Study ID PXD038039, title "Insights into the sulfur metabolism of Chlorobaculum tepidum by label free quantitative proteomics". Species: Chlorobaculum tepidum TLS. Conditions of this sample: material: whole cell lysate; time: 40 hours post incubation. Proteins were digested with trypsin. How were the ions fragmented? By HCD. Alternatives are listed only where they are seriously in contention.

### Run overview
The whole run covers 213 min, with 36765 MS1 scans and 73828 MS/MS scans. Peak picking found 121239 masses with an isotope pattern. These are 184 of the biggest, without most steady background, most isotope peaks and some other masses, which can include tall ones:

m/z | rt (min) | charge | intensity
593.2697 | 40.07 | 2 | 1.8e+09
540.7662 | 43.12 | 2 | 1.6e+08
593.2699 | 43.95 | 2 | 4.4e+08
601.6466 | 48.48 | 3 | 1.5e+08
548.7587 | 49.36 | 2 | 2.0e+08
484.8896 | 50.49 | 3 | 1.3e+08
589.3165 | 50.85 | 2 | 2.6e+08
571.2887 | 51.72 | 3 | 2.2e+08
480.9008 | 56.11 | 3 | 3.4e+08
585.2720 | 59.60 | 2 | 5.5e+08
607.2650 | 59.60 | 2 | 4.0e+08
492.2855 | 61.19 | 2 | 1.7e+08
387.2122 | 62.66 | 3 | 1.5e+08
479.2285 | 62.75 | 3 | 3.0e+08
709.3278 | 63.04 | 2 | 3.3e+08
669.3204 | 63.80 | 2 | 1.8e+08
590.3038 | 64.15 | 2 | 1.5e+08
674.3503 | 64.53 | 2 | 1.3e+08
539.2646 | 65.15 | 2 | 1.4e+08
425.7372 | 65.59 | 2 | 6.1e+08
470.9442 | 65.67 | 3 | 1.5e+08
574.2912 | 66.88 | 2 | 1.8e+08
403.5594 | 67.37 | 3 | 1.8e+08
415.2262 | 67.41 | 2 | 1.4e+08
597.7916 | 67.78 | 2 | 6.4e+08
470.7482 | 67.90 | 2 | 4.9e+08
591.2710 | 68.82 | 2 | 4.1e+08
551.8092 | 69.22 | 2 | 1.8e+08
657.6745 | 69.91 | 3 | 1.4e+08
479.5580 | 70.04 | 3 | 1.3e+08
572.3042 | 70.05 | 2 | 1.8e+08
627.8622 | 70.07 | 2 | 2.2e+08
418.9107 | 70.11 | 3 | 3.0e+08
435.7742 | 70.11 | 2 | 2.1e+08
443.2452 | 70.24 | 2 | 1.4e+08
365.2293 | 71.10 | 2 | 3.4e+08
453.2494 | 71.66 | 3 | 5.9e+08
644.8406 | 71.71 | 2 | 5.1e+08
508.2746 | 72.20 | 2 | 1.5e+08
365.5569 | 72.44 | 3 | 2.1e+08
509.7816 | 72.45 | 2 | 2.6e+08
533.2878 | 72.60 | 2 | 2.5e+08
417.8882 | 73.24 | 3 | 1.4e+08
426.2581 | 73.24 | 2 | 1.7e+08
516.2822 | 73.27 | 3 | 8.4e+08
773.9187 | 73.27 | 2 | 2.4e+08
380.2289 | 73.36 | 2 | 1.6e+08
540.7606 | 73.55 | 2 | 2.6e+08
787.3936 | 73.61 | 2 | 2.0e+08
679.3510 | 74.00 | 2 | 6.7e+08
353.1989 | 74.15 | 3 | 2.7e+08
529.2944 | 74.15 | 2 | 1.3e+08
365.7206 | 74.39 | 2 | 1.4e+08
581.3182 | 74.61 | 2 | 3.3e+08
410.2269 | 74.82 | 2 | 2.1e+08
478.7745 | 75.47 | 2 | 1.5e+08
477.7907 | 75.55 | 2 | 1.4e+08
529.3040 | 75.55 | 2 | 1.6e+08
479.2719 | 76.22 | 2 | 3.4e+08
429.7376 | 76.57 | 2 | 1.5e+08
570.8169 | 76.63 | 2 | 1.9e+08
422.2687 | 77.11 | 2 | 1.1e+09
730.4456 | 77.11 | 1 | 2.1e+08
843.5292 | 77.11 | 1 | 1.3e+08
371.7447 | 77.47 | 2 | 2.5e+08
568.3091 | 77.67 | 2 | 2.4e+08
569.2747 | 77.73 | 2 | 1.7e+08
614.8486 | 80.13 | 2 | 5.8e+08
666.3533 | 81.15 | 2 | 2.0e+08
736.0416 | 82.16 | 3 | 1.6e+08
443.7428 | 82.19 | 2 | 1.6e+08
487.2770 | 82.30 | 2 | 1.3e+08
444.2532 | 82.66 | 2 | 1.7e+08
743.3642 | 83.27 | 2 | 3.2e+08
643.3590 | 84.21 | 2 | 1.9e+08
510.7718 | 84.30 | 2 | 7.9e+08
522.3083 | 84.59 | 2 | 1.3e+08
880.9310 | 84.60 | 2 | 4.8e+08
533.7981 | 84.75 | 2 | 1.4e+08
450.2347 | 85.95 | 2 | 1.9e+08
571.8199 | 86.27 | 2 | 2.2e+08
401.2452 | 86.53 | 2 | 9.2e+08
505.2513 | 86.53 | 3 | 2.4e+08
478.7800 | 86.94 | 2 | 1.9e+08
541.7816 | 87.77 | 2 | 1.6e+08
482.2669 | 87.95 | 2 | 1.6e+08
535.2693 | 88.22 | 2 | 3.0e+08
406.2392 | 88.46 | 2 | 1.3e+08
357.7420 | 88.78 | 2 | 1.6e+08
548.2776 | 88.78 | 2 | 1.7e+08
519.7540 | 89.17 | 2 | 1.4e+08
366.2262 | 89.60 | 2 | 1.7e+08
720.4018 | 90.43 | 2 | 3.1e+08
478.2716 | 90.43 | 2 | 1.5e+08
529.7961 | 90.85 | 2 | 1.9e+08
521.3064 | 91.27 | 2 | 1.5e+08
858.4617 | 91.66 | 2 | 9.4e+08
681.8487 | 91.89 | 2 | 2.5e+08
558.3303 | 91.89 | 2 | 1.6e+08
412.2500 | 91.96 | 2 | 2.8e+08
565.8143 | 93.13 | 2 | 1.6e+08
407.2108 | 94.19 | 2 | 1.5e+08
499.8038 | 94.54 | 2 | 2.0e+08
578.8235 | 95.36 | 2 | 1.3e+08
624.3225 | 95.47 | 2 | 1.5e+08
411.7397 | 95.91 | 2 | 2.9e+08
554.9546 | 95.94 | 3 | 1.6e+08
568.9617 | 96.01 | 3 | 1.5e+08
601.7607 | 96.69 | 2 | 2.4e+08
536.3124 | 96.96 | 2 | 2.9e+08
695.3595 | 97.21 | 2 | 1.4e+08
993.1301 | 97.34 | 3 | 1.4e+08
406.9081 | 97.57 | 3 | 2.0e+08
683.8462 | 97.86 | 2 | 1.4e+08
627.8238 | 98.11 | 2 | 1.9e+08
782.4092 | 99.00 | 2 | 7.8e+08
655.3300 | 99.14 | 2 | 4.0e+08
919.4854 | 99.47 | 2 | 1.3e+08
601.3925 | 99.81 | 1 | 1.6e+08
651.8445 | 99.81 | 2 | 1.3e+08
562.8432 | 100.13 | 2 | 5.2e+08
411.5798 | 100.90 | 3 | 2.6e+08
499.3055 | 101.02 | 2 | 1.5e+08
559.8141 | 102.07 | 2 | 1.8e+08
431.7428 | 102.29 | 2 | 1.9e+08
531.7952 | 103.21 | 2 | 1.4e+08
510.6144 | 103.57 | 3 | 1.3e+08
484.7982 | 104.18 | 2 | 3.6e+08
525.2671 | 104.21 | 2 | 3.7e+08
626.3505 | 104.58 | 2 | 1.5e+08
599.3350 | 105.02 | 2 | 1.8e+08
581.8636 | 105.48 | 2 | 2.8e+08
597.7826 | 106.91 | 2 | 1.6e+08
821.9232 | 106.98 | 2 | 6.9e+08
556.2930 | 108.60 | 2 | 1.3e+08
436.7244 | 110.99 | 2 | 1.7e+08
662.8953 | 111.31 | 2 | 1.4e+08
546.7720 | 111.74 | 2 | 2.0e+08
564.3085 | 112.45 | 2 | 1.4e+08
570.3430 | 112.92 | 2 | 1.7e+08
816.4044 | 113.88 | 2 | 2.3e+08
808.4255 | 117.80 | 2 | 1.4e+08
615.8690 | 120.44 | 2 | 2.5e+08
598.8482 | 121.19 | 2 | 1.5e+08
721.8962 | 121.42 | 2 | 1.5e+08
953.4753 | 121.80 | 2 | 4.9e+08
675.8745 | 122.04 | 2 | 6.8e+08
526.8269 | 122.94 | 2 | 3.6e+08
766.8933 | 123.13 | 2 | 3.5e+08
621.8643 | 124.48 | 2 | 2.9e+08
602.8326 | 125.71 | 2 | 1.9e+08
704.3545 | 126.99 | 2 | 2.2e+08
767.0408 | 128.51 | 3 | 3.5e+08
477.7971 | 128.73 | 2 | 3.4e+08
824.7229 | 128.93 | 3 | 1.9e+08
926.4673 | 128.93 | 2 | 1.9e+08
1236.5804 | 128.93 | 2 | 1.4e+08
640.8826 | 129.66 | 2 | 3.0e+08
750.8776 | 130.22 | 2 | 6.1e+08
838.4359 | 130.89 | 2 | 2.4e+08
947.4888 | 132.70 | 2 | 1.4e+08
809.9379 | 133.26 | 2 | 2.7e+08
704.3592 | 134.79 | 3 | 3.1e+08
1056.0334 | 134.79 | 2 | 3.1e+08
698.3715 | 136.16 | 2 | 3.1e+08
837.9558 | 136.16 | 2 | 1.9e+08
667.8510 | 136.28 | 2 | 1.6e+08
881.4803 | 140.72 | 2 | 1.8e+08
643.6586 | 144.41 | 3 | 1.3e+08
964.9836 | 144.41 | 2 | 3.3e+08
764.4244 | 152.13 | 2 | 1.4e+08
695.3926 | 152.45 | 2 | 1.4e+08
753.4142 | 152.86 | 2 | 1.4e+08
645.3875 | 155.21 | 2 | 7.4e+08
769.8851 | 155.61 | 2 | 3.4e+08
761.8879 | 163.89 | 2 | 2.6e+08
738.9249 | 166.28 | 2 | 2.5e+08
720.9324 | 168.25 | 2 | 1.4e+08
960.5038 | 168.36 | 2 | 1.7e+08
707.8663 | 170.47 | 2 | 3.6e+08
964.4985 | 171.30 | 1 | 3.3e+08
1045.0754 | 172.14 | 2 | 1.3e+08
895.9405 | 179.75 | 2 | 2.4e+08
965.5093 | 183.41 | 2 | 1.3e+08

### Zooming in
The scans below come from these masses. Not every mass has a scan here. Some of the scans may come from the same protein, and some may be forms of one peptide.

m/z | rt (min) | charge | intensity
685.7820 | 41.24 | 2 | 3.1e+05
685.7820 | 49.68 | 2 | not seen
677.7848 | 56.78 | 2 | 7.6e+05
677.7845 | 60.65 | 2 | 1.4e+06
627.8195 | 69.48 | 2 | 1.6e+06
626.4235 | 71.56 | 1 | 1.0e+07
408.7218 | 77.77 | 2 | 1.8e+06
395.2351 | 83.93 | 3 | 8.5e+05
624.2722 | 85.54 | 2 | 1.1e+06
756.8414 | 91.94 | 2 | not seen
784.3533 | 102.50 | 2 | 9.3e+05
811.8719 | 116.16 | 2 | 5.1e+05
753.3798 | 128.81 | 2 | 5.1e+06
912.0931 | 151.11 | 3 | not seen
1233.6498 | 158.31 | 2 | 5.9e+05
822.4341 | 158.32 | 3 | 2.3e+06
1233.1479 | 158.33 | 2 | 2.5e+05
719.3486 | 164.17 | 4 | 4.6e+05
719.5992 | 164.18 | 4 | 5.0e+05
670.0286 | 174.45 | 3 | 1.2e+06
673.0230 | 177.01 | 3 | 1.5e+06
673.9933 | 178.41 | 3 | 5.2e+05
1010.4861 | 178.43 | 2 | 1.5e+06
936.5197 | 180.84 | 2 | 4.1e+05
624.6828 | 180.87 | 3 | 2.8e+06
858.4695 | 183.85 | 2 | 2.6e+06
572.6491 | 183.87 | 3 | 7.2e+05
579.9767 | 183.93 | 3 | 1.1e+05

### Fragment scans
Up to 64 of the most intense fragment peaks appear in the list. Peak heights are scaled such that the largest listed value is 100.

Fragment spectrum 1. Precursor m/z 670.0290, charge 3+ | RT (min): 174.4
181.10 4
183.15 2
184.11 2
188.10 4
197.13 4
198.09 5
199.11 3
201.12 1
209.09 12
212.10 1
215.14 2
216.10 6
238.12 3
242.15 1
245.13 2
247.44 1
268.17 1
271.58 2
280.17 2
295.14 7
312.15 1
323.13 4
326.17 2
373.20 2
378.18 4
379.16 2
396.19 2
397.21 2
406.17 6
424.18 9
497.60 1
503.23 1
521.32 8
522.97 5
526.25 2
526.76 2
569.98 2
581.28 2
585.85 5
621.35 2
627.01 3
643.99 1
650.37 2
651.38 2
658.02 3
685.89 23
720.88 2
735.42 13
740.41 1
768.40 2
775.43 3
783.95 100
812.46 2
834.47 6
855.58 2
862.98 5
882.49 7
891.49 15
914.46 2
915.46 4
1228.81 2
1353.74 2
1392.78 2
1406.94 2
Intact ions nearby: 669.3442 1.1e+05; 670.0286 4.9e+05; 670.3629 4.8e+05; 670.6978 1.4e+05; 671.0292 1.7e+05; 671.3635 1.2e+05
Explained peaks: 521.32: y8(2+) | 585.85: y9(2+) +E | 650.37: y10(2+) +E | 685.89: y11(2+) +A | 735.42: y12(2+) +V | 783.95: y13(2+) +P | 834.47: y14(2+) +T | 862.98: y15(2+) +G | 891.49: y16(2+) +G | 627.01: y17(3+) +P | 1353.74: y11-NH3 | 775.43: y13-NH3(2+) | 882.49: y16-H2O(2+) | 209.09: b2-H2O | 323.13: b4-H2O | 424.18: b5-H2O | 199.11: a2 | 197.13: int(PV) | 198.09: int(GGT-H2O) | 212.10: int(PGG) | 216.10: int(GGT) | 268.17: int(PVA) | 397.21: int(PVAE) | 526.25: int(PVAEE)
Peptide candidates:
1. EPGGTPVAEEIRELLLER (99%)

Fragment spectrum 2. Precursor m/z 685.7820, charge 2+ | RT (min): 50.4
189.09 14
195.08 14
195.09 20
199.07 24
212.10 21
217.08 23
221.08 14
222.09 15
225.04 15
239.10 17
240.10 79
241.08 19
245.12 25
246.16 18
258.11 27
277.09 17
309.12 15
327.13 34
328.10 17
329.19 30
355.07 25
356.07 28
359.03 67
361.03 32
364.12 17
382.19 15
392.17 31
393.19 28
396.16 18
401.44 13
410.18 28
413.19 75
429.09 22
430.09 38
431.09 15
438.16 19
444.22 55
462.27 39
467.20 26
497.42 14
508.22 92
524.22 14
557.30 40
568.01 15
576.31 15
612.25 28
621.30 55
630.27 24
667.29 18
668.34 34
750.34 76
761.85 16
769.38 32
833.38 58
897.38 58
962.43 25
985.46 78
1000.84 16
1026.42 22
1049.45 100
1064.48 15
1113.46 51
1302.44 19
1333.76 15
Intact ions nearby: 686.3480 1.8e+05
Explained peaks: 246.16: y2 +AR | 393.19: y3 +M[Oxidation] | 508.22: y4 +D | 621.30: y5 +I | 750.34: y6 +E | 897.38: y7 +M[Oxidation] | 1026.42: y8 +E | 1113.46: y9 +S | 258.11: b2 +EQ | 329.19: y3-CH4SO | 444.22: y4-CH4SO | 557.30: y5-CH4SO | 833.38: y7-CH4SO | 962.43: y8-CH4SO | 1049.45: y9-CH4SO | 612.25: y10-H2O(2+) | 240.10: b2-H2O | 241.08: b2-NH3 | 327.13: b3-H2O | 364.12: int(SEM[Oxidation])
Peptide candidates:
1. EQSEM[Oxidation]EIDM[Oxidation]AR (99%)

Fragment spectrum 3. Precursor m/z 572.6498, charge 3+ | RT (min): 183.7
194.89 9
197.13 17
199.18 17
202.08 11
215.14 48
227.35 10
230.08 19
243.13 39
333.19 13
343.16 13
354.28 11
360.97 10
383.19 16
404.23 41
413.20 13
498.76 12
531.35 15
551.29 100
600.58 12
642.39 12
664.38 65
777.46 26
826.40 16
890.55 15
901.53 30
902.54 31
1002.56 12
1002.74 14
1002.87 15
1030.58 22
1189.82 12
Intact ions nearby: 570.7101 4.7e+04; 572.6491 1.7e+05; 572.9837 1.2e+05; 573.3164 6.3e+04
Explained peaks: 333.19: y3 +ASR | 404.23: y4 +A | 551.29: y5 +F | 664.38: y6 +L | 777.46: y7 +L | 890.55: y8 +L | 230.08: b2 +ND | 343.16: b3 +I | 826.40: b8 | 1002.56: y9-NH3 | 202.08: a2 | 197.13: int(PV) | 215.14: int(IT) | 243.13: int(EL) | 383.19: int(PVGE)
Peptide candidates:
1. NDITPVGELLLFAASR (99%)

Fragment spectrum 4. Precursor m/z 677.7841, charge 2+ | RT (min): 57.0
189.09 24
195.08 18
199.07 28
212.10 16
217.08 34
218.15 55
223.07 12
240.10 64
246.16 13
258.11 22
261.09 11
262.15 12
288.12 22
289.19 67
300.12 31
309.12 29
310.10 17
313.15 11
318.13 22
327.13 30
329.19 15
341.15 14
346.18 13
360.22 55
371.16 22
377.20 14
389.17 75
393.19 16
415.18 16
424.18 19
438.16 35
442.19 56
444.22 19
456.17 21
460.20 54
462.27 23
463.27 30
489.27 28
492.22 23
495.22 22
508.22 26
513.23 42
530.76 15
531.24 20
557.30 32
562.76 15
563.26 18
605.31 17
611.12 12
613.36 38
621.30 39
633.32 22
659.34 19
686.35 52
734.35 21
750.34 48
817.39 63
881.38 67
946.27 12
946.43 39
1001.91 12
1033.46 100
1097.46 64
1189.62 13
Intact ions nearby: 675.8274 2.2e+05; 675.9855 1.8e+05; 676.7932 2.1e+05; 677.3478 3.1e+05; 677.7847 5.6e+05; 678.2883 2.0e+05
Against scan 2, this peptide measures about 16.00 Da lighter. Recurring here: scan 2's b2, y2, y3, y4, y5 and y6. Moved by the same mass: scan 2's y7 to 881.38, y9 to 1097.46.
Explained peaks: 246.16: y2 +AR | 393.19: y3 +M[Oxidation] | 508.22: y4 +D | 621.30: y5 +I | 750.34: y6 +E | 881.38: y7 +M | 1097.46: y9 +SE | 258.11: b2 +EQ | 329.19: y3-CH4SO | 444.22: y4-CH4SO | 557.30: y5-CH4SO | 686.35: y6-CH4SO | 817.39: y7-CH4SO | 946.43: y8-CH4SO | 1033.46: y9-CH4SO | 240.10: b2-H2O | 327.13: b3-H2O | 456.17: b4-H2O
Peptide candidates:
1. EQSEMEIDM[Oxidation]AR (95%)

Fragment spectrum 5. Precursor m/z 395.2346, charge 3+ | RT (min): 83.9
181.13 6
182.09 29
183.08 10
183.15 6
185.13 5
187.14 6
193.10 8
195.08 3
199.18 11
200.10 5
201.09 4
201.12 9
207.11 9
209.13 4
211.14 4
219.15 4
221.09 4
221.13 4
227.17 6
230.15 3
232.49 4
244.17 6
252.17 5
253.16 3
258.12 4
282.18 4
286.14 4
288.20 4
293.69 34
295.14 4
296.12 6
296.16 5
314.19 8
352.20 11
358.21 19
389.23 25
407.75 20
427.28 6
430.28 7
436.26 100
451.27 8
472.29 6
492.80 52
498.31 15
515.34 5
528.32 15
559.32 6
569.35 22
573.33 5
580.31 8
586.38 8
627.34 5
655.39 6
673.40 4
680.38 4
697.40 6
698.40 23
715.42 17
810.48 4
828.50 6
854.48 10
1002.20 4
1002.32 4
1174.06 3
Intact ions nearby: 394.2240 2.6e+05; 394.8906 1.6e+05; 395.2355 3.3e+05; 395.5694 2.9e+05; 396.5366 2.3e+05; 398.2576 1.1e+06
Explained peaks: 515.34: y4 | 586.38: y5 +A | 293.69: y5(2+) | 715.42: y6 +E | 358.21: y6(2+) | 407.75: y7(2+) +V | 436.26: y8(2+) +G | 492.80: y9(2+) +L | 528.32: y10(2+) +A | 200.10: b2 +QA | 314.19: y2-NH3 | 427.28: y3-NH3 | 498.31: y4-NH3 | 569.35: y5-NH3 | 698.40: y6-NH3 | 854.48: y8-NH3 | 182.09: b2-H2O | 183.08: b2-NH3 | 296.16: b3-NH3 | 352.20: b4-H2O | 451.27: b5-H2O | 580.31: b6-H2O | 389.23: prec-H2O(3+) | 185.13: int(AL) | 201.09: int(EA) | 286.14: int(GVE)
Peptide candidates:
1. QALGVEAALRR (99%)

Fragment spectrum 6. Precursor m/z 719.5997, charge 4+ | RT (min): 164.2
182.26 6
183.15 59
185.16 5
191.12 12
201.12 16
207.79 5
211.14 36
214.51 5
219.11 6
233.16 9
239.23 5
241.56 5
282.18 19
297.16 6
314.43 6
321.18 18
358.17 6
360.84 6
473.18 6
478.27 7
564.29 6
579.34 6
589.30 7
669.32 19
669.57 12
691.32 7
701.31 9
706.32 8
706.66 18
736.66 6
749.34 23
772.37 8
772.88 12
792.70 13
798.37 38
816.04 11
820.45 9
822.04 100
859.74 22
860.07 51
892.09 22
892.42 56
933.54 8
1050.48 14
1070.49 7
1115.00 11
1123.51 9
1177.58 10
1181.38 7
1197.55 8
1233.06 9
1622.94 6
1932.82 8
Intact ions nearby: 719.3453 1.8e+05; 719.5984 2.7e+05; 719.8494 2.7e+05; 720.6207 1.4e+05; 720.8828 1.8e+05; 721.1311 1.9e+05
Explained peaks: 321.18: y4(2+) | 564.29: y9(2+) | 772.37: y12(2+) +RME | 706.32: y17(3+) | 1123.51: y18(2+) +E | 749.34: y18(3+) | 798.37: y19(3+) +F | 822.04: y20(3+) +A | 859.74: y21(3+) +L | 892.09: y22(3+) +P | 669.32: y22(4+) | 201.12: b2 +SL | 1050.48: y17-NH3(2+) | 1115.00: y18-NH3(2+) | 282.18: int(PLA) | 669.57: y22(4+) M+1 | 706.66: y17(3+) M+1 | 772.88: y12(2+) M+1 | 860.07: y21(3+) M+1 | 892.42: y22(3+) M+1
Peptide candidates:
1. SLPLAFESEELDRMENSGLDFYRR as its M+1 isotope (90%)

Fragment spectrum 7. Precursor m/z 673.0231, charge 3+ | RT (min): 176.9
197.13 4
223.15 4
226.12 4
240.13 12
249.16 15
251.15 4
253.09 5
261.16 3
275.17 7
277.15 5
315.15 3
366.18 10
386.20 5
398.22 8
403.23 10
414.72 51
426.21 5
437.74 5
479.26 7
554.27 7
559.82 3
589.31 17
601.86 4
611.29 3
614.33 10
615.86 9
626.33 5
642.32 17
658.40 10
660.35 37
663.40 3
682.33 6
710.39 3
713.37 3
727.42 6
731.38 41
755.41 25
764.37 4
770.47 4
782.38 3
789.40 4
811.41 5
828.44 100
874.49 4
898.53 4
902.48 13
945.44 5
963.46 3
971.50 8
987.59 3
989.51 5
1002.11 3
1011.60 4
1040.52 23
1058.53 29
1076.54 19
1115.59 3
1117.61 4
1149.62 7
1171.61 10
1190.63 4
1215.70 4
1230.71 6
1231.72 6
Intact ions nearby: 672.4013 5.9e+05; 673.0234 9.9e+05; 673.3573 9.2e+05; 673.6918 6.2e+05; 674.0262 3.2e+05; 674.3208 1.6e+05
Explained peaks: 275.17: y3 +GAK | 403.23: y4 +Q | 589.31: y5 +W | 660.35: y6 +A | 731.38: y7 +A | 828.44: y8 +P | 414.72: y8(2+) | 1115.59: y11 +SSL | 277.15: b2 +LY | 642.32: b5 +LDH | 755.41: b6 +L | 902.48: b7 +F | 989.51: b8 +S | 1076.54: b9 +S | 386.20: y4-NH3 | 811.41: y8-NH3 | 971.50: b8-H2O | 1058.53: b9-H2O | 1171.61: b10-H2O | 249.16: a2 | 614.33: a5 | 727.42: a6 | 223.15: int(HL-CO) | 240.13: int(PAA) | 251.15: int(HL) | 253.09: int(DH) | 261.16: int(LF) | 315.15: int(WQ) | 366.18: int(LDH) | 398.22: int(HLF) | 426.21: int(PAAW) | 479.26: int(LDHL) | 554.27: int(PAAWQ) | 611.29: int(PAAWQG)
Peptide candidates:
1. LYLDHLFSSLPAAWQGAK (99%)

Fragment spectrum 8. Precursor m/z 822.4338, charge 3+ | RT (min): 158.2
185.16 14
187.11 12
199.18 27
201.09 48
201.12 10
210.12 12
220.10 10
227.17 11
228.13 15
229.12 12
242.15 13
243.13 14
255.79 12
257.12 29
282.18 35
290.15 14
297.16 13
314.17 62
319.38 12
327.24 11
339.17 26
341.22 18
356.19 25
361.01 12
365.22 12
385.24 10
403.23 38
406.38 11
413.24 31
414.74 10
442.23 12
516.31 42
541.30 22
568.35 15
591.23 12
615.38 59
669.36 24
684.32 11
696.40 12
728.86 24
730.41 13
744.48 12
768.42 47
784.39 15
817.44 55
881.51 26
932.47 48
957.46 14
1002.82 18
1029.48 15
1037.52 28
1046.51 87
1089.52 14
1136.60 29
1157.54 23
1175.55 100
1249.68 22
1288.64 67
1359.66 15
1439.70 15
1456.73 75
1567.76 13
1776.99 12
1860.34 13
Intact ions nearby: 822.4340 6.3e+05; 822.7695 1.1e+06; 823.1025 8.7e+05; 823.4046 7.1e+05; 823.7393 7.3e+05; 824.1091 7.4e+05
Explained peaks: 290.15: y2 +DR | 403.23: y3 +L | 516.31: y4 +I | 615.38: y5 +V | 730.41: y6 +D | 817.44: y7 +S | 932.47: y8 +D | 1046.51: y9 +N | 1175.55: y10 +E | 1288.64: y11 +L | 1456.73: y13 +PA | 728.86: y13(2+) | 201.09: b2 +AE | 314.17: b3 +L | 413.24: b4 +V | 541.30: b5 +Q | 669.36: b6 +Q | 768.42: b7 +V | 881.51: b8 +I | 1029.48: y9-NH3 | 1157.54: y10-H2O | 1439.70: y13-NH3 | 1567.76: y14-NH3 | 784.39: y14-NH3(2+) | 385.24: a4 | 199.18: int(IL-CO) | 201.12: int(LD-CO) | 227.17: int(IL) | 228.13: int(VQ) | 229.12: int(LD) | 242.15: int(IQ) | 243.13: int(EL) | 257.12: int(QQ) | 282.18: int(PAL) | 297.16: int(QPA) | 341.22: int(LVQ) | 356.19: int(VQQ)
Peptide candidates:
1. AELVQQVIQPALENDSDVILDR (99%)

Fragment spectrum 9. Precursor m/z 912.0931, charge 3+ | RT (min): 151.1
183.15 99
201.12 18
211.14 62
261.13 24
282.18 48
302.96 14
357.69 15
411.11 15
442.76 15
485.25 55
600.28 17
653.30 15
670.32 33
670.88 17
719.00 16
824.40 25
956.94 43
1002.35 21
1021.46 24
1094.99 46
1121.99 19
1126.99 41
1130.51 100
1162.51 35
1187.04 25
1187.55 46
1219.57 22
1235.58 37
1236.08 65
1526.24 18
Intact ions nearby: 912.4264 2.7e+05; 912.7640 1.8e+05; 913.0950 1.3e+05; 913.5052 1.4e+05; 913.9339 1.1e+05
Explained peaks: 485.25: y3 +FYR | 600.28: y4 +D | 1126.99: y18(2+) | 1162.51: y19(2+) +A | 201.12: b2 +SL | 1094.99: y18-CH4SO(2+) | 1130.51: y19-CH4SO(2+)
Peptide candidates:
1. SLPLAFESEELDRM[Oxidation]ENSGLDFYR (60%)

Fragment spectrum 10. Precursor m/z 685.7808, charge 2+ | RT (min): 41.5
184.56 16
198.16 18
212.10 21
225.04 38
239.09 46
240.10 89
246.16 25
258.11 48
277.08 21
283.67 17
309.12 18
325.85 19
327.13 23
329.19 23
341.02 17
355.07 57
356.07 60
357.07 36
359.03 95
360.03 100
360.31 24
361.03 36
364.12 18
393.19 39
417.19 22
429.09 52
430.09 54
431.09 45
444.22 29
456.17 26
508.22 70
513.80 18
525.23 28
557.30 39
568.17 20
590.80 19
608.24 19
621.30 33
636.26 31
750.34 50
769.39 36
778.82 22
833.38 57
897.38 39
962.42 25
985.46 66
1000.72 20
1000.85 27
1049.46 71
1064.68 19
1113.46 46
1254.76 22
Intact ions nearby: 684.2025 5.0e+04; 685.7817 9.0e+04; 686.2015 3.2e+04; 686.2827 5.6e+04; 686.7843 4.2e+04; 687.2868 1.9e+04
Same precursor as scan 2, but 9 min earlier. Shared peaks include that scan's b2, y2, y3, y4, y5, y6, y7 and y9.
Explained peaks: 246.16: y2 +AR | 393.19: y3 +M[Oxidation] | 508.22: y4 +D | 621.30: y5 +I | 750.34: y6 +E | 897.38: y7 +M[Oxidation] | 1113.46: y9 +SE | 258.11: b2 +EQ | 329.19: y3-CH4SO | 444.22: y4-CH4SO | 557.30: y5-CH4SO | 833.38: y7-CH4SO | 962.42: y8-CH4SO | 1049.46: y9-CH4SO | 240.10: b2-H2O | 327.13: b3-H2O | 456.17: b4-H2O | 364.12: int(SEM[Oxidation])
Peptide candidates:
1. EQSEM[Oxidation]EIDM[Oxidation]AR (99%)

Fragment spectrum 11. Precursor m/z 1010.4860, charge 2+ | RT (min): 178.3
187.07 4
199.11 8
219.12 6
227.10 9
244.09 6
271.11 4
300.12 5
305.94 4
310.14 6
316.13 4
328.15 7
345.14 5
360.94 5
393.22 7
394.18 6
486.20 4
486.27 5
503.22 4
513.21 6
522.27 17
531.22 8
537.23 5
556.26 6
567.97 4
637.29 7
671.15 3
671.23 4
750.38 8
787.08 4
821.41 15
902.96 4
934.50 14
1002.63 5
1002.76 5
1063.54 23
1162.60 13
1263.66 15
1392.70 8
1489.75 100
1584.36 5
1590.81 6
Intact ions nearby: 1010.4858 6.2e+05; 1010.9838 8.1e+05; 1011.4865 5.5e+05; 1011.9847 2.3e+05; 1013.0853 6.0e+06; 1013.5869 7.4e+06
Explained peaks: 393.22: y3 +FAR | 522.27: y4 +E | 637.29: y5 +D | 750.38: y6 +L | 821.41: y7 +A | 934.50: y8 +L | 1063.54: y9 +E | 1162.60: y10 +V | 1263.66: y11 +T | 1392.70: y12 +E | 1489.75: y13 +P | 1590.81: y14 +T | 244.09: b3 +GGE | 531.22: b5 +WT | 513.21: b5-H2O | 187.07: int(GE) | 199.11: int(TP) | 227.10: int(PE) | 310.14: int(TPE-H2O) | 316.13: int(EW) | 328.15: int(TPE) | 556.26: int(PETVE)
Peptide candidates:
1. GGEWTPETVELALDEFAR (99%)

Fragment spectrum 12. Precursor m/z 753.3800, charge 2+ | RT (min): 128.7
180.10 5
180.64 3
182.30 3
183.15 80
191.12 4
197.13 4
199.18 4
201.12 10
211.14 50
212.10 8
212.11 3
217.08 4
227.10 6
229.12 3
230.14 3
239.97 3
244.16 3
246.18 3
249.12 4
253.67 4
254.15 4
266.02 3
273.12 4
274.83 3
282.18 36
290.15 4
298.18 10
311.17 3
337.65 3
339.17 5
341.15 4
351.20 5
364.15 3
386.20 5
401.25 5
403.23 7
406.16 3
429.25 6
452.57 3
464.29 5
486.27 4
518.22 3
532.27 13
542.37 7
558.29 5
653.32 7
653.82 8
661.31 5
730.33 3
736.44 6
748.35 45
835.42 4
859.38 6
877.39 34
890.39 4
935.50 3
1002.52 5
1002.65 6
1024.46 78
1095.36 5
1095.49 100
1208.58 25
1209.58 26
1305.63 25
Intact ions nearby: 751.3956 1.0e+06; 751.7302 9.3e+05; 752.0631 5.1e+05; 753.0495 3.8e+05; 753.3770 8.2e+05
Explained peaks: 290.15: y2 +DR | 403.23: y3 +L | 532.27: y4 +E | 661.31: y5 +E | 748.35: y6 +S | 877.39: y7 +E | 1024.46: y8 +F | 1095.49: y9 +A | 1208.58: y10 +L | 1305.63: y11 +P | 653.32: y11(2+) | 201.12: b2 +SL | 298.18: b3 +P | 273.12: y2-NH3 | 386.20: y3-NH3 | 730.33: y6-H2O | 859.38: y7-H2O | 464.29: b5-H2O | 183.15: int(LP-CO) | 211.14: int(LP) | 217.08: int(ES) | 229.12: int(LD) | 282.18: int(PLA) | 364.15: int(FES) | 429.25: int(PLAF) | 558.29: int(PLAFE) | 653.82: y11(2+) M+1 | 1209.58: y10 M+1
Peptide candidates:
1. SLPLAFESEELDR (99%)

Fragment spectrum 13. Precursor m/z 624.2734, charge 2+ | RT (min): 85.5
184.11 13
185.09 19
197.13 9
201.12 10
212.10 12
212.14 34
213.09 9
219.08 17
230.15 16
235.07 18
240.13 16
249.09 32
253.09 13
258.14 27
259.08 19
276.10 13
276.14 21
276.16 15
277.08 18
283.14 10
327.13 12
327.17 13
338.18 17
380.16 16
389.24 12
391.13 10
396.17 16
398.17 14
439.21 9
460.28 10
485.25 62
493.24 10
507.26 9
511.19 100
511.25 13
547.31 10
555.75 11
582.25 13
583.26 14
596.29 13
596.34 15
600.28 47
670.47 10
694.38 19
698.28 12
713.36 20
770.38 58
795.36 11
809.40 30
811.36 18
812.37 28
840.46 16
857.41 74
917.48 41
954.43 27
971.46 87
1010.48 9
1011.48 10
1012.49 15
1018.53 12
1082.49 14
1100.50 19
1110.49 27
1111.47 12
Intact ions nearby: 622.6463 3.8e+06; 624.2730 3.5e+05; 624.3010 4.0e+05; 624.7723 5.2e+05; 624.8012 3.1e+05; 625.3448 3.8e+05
Explained peaks: 338.18: y2 +YR | 485.25: y3 +F | 600.28: y4 +D | 713.36: y5 +L | 770.38: y6 +G | 857.41: y7 +S | 971.46: y8 +N | 1100.50: y9 +E | 277.08: b2 +M[Oxidation]E | 391.13: b3 +N | 583.26: y4-NH3 | 954.43: y8-NH3 | 1082.49: y9-H2O | 213.09: b2-CH4SO | 259.08: b2-H2O | 327.13: b3-CH4SO | 249.09: a2 | 240.13: int(SGL-H2O) | 258.14: int(SGL)
Peptide candidates:
1. M[Oxidation]ENSGLDFYR (99%)
Probable co-eluting peptide: M[Oxidation]KYDFSALEK/2 at m/z 624.30, with 276.14: b2 | 276.16: y2 | 389.24: y3 | 460.28: y4 | 547.31: y5 | 694.38: y6 | 809.40: y7

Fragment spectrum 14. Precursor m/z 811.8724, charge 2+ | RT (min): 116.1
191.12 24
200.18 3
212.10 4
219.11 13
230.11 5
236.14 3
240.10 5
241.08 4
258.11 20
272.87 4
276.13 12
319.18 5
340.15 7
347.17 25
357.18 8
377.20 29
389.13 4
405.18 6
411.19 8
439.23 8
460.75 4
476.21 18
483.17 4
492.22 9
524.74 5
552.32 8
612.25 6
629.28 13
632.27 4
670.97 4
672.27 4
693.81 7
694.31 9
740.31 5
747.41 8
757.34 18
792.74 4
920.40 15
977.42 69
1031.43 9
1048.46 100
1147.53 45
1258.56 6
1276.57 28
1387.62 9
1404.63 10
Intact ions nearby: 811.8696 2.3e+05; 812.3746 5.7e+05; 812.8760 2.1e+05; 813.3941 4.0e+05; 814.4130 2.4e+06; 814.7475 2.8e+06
Explained peaks: 377.20: y3 +MAR | 492.22: y4 +D | 629.28: y5 +H | 757.34: y6 +Q | 920.40: y7 +Y | 977.42: y8 +G | 1048.46: y9 +A | 1147.53: y10 +V | 1276.57: y11 +E | 1404.63: y12 +Q | 219.11: b2 +AF | 347.17: b3 +Q | 476.21: b4 +E | 612.25: y5-NH3 | 740.31: y6-NH3 | 1031.43: y9-NH3 | 1258.56: y11-H2O | 1387.62: y12-NH3 | 693.81: y12-H2O(2+) | 694.31: y12-NH3(2+) | 191.12: a2 | 319.18: a3 | 230.11: int(QE-CO) | 240.10: int(QE-H2O) | 258.11: int(QE) | 276.13: int(FQ) | 357.18: int(QEV) | 405.18: int(FQE)
Peptide candidates:
1. AFQEVAGYQHDMAR (99%)

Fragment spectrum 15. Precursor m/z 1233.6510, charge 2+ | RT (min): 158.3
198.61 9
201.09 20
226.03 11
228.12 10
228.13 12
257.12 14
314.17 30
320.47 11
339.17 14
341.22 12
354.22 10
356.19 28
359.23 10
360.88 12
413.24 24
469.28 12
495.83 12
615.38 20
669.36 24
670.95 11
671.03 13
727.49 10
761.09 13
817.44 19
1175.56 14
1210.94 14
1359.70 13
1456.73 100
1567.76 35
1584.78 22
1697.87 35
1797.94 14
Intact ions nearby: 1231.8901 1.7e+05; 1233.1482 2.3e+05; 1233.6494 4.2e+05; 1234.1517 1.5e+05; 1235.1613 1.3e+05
Explained peaks: 615.38: y5 | 817.44: y7 +SD | 1175.56: y10 +END | 1456.73: y13 +PAL | 1584.78: y14 +Q | 1697.87: y15 +I | 201.09: b2 +AE | 314.17: b3 +L | 413.24: b4 +V | 669.36: b6 +QQ | 1567.76: y14-NH3 | 228.13: int(VQ) | 257.12: int(QQ) | 341.22: int(LVQ) | 356.19: int(VQQ) | 469.28: int(LVQQ)
Peptide candidates:
1. AELVQQVIQPALENDSDVILDR as its M+1 isotope (99%)

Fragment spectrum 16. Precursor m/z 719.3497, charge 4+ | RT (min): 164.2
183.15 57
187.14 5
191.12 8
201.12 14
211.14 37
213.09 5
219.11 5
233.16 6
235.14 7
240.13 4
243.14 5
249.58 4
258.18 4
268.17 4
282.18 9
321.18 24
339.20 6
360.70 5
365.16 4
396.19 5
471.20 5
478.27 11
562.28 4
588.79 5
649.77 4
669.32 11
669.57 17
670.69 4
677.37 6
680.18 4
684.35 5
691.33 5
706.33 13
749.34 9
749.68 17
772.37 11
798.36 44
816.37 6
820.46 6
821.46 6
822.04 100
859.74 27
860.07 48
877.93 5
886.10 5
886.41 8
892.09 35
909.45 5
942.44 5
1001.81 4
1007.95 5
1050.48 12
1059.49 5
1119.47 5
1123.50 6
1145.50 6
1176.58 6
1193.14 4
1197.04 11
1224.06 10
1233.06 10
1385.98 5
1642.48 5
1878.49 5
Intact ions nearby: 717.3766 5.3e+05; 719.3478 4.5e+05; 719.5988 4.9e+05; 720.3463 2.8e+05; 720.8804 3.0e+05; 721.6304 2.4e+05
Explained peaks: 321.18: y4(2+) | 772.37: y12(2+) | 706.33: y17(3+) | 1123.50: y18(2+) +E | 749.34: y18(3+) | 1197.04: y19(2+) +F | 798.36: y19(3+) | 822.04: y20(3+) +A | 859.74: y21(3+) +L | 892.09: y22(3+) +P | 669.32: y22(4+) | 201.12: b2 +SL | 909.45: y7-NH3 | 942.44: y15-NH3(2+) | 1050.48: y17-NH3(2+) | 183.15: int(LP-CO) | 191.12: int(AF-CO) | 211.14: int(LP) | 219.11: int(AF) | 282.18: int(PLA) | 669.57: y22(4+) M+1 | 749.68: y18(3+) M+1 | 860.07: y21(3+) M+1
Peptide candidates:
1. SLPLAFESEELDRMENSGLDFYRR (90%)

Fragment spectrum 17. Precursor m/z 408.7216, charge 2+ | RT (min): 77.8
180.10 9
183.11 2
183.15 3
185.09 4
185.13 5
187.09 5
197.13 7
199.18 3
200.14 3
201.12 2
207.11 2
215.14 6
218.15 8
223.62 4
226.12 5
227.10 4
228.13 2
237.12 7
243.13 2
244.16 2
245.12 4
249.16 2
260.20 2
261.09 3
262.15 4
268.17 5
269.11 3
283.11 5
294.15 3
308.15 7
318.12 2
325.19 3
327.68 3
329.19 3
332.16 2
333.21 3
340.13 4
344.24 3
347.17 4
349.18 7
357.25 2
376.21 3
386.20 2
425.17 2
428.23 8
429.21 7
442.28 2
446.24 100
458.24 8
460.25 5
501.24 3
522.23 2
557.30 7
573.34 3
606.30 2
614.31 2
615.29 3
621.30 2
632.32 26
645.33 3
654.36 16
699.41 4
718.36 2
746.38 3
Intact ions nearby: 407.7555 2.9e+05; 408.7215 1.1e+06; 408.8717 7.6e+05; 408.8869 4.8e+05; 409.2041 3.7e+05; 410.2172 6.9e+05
Explained peaks: 262.15: y2 +SR | 349.18: y3 +S | 446.24: y4 +P | 223.62: y4(2+) | 632.32: y5 +W | 185.13: b2 +AL | 245.12: y2-NH3 | 332.16: y3-NH3 | 428.23: y4-H2O | 429.21: y4-NH3 | 614.31: y5-H2O | 615.29: y5-NH3 | 308.15: y5-NH3(2+) | 185.09: int(PS)
Peptide candidates:
1. ALWPSSR (99%)

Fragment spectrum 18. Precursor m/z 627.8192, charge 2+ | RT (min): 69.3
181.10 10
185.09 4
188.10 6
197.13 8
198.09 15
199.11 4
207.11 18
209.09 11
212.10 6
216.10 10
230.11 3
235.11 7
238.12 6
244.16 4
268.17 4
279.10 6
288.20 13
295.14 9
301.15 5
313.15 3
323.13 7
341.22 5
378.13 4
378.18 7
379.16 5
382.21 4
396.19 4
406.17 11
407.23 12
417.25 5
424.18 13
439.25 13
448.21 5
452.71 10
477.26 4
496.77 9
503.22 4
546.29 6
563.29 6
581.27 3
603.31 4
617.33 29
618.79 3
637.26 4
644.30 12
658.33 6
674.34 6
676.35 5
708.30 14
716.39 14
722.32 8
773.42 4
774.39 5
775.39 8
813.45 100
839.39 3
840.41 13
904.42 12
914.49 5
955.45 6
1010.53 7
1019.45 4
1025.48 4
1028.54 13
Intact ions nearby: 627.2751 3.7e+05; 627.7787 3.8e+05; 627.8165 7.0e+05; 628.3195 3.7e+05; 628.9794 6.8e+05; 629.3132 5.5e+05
Explained peaks: 288.20: y2 +IR | 417.25: y3 +E | 546.29: y4 +E | 617.33: y5 +A | 716.39: y6 +V | 813.45: y7 +P | 407.23: y7(2+) | 914.49: y8 +T | 1028.54: y10 +GG | 563.29: y11(2+) +P | 477.26: y9-H2O(2+) | 1010.53: y10-H2O | 209.09: b2-H2O | 323.13: b4-H2O | 424.18: b5-H2O | 199.11: a2 | 197.13: int(PV) | 198.09: int(GGT-H2O) | 212.10: int(PGG) | 216.10: int(GGT) | 268.17: int(PVA) | 313.15: int(PGGT)
Peptide candidates:
1. EPGGTPVAEEIR (99%)
Probable co-eluting peptide: AYDPVAM[Oxidation]DEAR/2 at m/z 627.28, with 235.11: b2 | 637.26: y5 | 708.30: y6 | 904.42: y8 | 1019.45: y9

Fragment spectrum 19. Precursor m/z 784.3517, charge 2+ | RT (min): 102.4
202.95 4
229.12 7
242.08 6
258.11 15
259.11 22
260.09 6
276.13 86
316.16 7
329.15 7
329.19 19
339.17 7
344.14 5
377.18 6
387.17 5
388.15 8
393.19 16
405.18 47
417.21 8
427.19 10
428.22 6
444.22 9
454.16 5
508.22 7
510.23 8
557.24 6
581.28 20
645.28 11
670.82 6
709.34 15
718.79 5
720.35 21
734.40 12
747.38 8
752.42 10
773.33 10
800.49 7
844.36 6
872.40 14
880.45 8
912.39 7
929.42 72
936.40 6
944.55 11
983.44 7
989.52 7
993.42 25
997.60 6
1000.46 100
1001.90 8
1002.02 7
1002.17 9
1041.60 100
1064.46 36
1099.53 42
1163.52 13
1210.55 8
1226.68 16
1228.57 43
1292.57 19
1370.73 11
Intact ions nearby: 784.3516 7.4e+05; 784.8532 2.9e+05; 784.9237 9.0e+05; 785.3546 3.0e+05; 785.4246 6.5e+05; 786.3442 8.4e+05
Explained peaks: 393.19: y3 +M[Oxidation]AR | 508.22: y4 +D | 645.28: y5 +H | 773.33: y6 +Q | 387.17: y6(2+) | 936.40: y7 +Y | 993.42: y8 +G | 1064.46: y9 +A | 1163.52: y10 +V | 1292.57: y11 +E | 276.13: b2 +FQ | 405.18: b3 +E | 329.19: y3-CH4SO | 444.22: y4-CH4SO | 581.28: y5-CH4SO | 709.34: y6-CH4SO | 872.40: y7-CH4SO | 929.42: y8-CH4SO | 1000.46: y9-CH4SO | 1099.53: y10-CH4SO | 1228.57: y11-CH4SO | 259.11: b2-NH3 | 388.15: b3-NH3 | 377.18: a3 | 428.22: int(QEVA)
Peptide candidates:
1. FQEVAGYQHDM[Oxidation]AR (99%)

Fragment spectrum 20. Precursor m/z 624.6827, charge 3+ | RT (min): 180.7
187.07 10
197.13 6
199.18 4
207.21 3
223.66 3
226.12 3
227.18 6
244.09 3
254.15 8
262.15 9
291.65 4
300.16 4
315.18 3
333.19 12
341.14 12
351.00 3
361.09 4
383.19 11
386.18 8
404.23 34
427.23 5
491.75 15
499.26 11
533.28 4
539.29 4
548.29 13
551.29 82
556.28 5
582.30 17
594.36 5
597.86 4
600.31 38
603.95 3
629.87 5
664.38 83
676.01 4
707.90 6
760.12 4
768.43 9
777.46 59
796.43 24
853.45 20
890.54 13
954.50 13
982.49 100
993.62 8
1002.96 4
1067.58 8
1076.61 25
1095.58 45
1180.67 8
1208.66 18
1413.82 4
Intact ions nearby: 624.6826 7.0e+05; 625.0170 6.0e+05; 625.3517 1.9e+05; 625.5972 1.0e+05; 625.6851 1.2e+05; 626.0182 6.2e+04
Against scan 3, the neutral mass is about 156.10 Da heavier. Shared peaks include scan 3's y3, y4, y5, y6, y7 and y8. Shifted by that mass: scan 3's b2 to 386.18 (b3 here), b3 to 499.26 (b4 here), b8 to 982.49 (b9 here).
Explained peaks: 262.15: y2 +SR | 333.19: y3 +A | 404.23: y4 +A | 551.29: y5 +F | 664.38: y6 +L | 777.46: y7 +L | 890.54: y8 +L | 1076.61: y10 +GE | 386.18: b3 +RND | 499.26: b4 +I | 600.31: b5 +T | 796.43: b7 +PV | 853.45: b8 +G | 427.23: b8(2+) | 982.49: b9 +E | 491.75: b9(2+) | 1095.58: b10 +L | 548.29: b10(2+) | 1208.66: b11 +L | 315.18: y3-H2O | 533.28: y5-H2O | 582.30: b5-H2O | 291.65: b5-H2O(2+) | 539.29: b10-H2O(2+) | 768.43: a7 | 954.50: a9 | 1067.58: a10 | 1180.67: a11 | 187.07: int(GE) | 197.13: int(PV) | 199.18: int(LL-CO) | 227.18: int(LL) | 254.15: int(PVG) | 300.16: int(GEL) | 383.19: int(PVGE)
Peptide candidates:
1. RNDITPVGELLLFAASR (99%)

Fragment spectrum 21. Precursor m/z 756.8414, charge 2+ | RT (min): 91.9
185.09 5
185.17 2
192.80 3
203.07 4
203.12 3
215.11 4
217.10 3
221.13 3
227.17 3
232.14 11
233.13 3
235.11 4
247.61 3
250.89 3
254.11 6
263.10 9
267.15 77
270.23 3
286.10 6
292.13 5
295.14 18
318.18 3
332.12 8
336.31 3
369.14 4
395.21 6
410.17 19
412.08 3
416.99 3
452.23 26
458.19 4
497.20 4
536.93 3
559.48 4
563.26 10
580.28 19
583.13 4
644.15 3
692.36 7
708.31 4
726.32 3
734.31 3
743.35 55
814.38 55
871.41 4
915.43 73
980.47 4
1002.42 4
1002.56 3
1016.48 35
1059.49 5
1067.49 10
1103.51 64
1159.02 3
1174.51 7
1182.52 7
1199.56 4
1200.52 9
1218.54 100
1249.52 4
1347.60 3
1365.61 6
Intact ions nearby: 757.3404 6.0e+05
Explained peaks: 232.14: y2 +GR | 395.21: y3 +Y | 452.23: y4 +G | 580.28: y5 +Q | 743.35: y6 +Y | 814.38: y7 +A | 915.43: y8 +T | 1016.48: y9 +T | 1103.51: y10 +S | 1218.54: y11 +D | 1365.61: y12 +F | 295.14: b2 +FF | 410.17: b3 +D | 497.20: b4 +S | 215.11: y2-NH3 | 563.26: y5-NH3 | 726.32: y6-NH3 | 1200.52: y11-H2O | 1347.60: y12-H2O | 267.15: a2 | 203.07: int(DS) | 235.11: int(AY) | 263.10: int(FD) | 292.13: int(YQ)
Peptide candidates:
1. FFDSTTAYQGYGR (99%)

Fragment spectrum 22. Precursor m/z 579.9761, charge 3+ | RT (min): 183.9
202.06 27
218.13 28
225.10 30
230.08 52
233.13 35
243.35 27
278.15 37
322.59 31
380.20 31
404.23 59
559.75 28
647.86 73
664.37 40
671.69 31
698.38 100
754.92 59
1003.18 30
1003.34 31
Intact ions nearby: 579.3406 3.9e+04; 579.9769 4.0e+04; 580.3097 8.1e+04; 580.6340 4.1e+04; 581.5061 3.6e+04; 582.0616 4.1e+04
Explained peaks: 404.23: y4 | 664.37: y6 +LF | 647.86: y12(2+) | 698.38: y13(2+) +T | 754.92: y14(2+) +I | 230.08: b2 +ND
Peptide candidates:
1. NDITPVGELLLFAASR and a sodium ion in place of a proton (+21.982 Da), position not fixed by the fragments (40%)

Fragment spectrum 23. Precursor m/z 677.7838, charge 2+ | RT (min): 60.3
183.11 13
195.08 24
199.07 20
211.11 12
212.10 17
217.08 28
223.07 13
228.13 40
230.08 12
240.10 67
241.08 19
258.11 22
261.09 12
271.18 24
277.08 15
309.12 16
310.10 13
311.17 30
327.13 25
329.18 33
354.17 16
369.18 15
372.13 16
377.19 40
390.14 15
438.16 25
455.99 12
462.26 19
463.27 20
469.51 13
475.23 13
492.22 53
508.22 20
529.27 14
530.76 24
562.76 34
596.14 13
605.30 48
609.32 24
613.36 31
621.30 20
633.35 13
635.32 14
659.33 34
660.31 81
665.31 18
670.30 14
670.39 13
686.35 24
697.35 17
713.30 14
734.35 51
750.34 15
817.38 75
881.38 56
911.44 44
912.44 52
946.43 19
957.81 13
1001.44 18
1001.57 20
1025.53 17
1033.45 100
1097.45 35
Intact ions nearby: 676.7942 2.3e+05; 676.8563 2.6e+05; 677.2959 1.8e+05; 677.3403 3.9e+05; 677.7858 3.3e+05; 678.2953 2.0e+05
Same precursor as scan 4, but 3 min later. A modification may sit on another residue here, which would move the fragments between the two sites. The peaks in common include scan 4's b2, y7 and y9.
Explained peaks: 377.19: y3 +MAR | 492.22: y4 +D | 605.30: y5 +I | 734.35: y6 +E | 881.38: y7 +M[Oxidation] | 1097.45: y9 +SE | 258.11: b2 +EQ | 817.38: y7-CH4SO | 946.43: y8-CH4SO | 1033.45: y9-CH4SO | 240.10: b2-H2O | 241.08: b2-NH3 | 327.13: b3-H2O
Peptide candidates:
1. EQSEM[Oxidation]EIDMAR (99%)

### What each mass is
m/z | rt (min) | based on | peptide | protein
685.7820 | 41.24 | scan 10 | EQSEM[Oxidation]EIDM[Oxidation]AR | LipD protein, putative (Q8KAV2)
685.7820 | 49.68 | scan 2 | EQSEM[Oxidation]EIDM[Oxidation]AR | LipD protein, putative (Q8KAV2)
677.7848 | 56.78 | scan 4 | EQSEMEIDM[Oxidation]AR | LipD protein, putative (Q8KAV2)
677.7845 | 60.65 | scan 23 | EQSEM[Oxidation]EIDMAR | LipD protein, putative (Q8KAV2)
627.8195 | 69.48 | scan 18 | EPGGTPVAEEIR | tmk
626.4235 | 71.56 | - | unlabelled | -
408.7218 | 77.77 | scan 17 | ALWPSSR | coproporphyrin ferrochelatase (Q8KEC6)
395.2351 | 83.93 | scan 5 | QALGVEAALRR | coproporphyrin ferrochelatase (Q8KEC6)
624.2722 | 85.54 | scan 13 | M[Oxidation]ENSGLDFYR | tmk
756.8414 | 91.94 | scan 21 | FFDSTTAYQGYGR | tmk
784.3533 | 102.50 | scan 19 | FQEVAGYQHDM[Oxidation]AR | LipD protein, putative (Q8KAV2)
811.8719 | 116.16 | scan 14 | AFQEVAGYQHDMAR | LipD protein, putative (Q8KAV2)
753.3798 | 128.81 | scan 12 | SLPLAFESEELDR | tmk
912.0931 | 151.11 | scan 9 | SLPLAFESEELDRM[Oxidation]ENSGLDFYR (uncertain) | tmk, if the peptide is right
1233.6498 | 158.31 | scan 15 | AELVQQVIQPALENDSDVILDR as its M+1 isotope | tmk
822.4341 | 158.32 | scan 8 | AELVQQVIQPALENDSDVILDR | tmk
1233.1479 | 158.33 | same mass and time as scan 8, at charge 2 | AELVQQVIQPALENDSDVILDR | tmk
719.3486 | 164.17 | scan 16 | SLPLAFESEELDRMENSGLDFYRR | tmk
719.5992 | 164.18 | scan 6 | SLPLAFESEELDRMENSGLDFYRR as its M+1 isotope | tmk
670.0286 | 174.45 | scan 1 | EPGGTPVAEEIRELLLER | tmk
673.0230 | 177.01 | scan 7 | LYLDHLFSSLPAAWQGAK | coproporphyrin ferrochelatase (Q8KEC6)
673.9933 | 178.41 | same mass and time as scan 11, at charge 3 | GGEWTPETVELALDEFAR | coproporphyrin ferrochelatase (Q8KEC6)
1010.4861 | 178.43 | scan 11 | GGEWTPETVELALDEFAR | coproporphyrin ferrochelatase (Q8KEC6)
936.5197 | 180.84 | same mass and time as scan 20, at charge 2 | RNDITPVGELLLFAASR | tmk
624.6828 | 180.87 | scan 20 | RNDITPVGELLLFAASR | tmk
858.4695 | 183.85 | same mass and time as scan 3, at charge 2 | NDITPVGELLLFAASR | tmk
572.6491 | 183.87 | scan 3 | NDITPVGELLLFAASR | tmk
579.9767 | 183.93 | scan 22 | NDITPVGELLLFAASR, carrying a sodium ion in place of a proton (+21.982 Da) at an undetermined site (only a guess) | tmk, if the peptide is right

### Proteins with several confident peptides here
- Scans 1, 3, 6, 8, 12, 13, 15, 16, 18, 20 and 21: 9 peptides of Thymidylate kinase (tmk, Q8KCU7). These scans cover residues 36-105 and 147-170 of its 214 residues. Scans 9 and 22 may belong here too.
- Scans 2, 4, 10, 14, 19 and 23: 3 peptides of LipD protein, putative (CT2049, Q8KAV2). These scans cover residues 285-298 and 365-375 of its 450 residues.
- Scans 5, 7, 11 and 17: 4 peptides of coproporphyrin ferrochelatase (CT0763, Q8KEC6). These scans cover residues 28-34, 83-93, 179-196 and 261-278 of its 355 residues.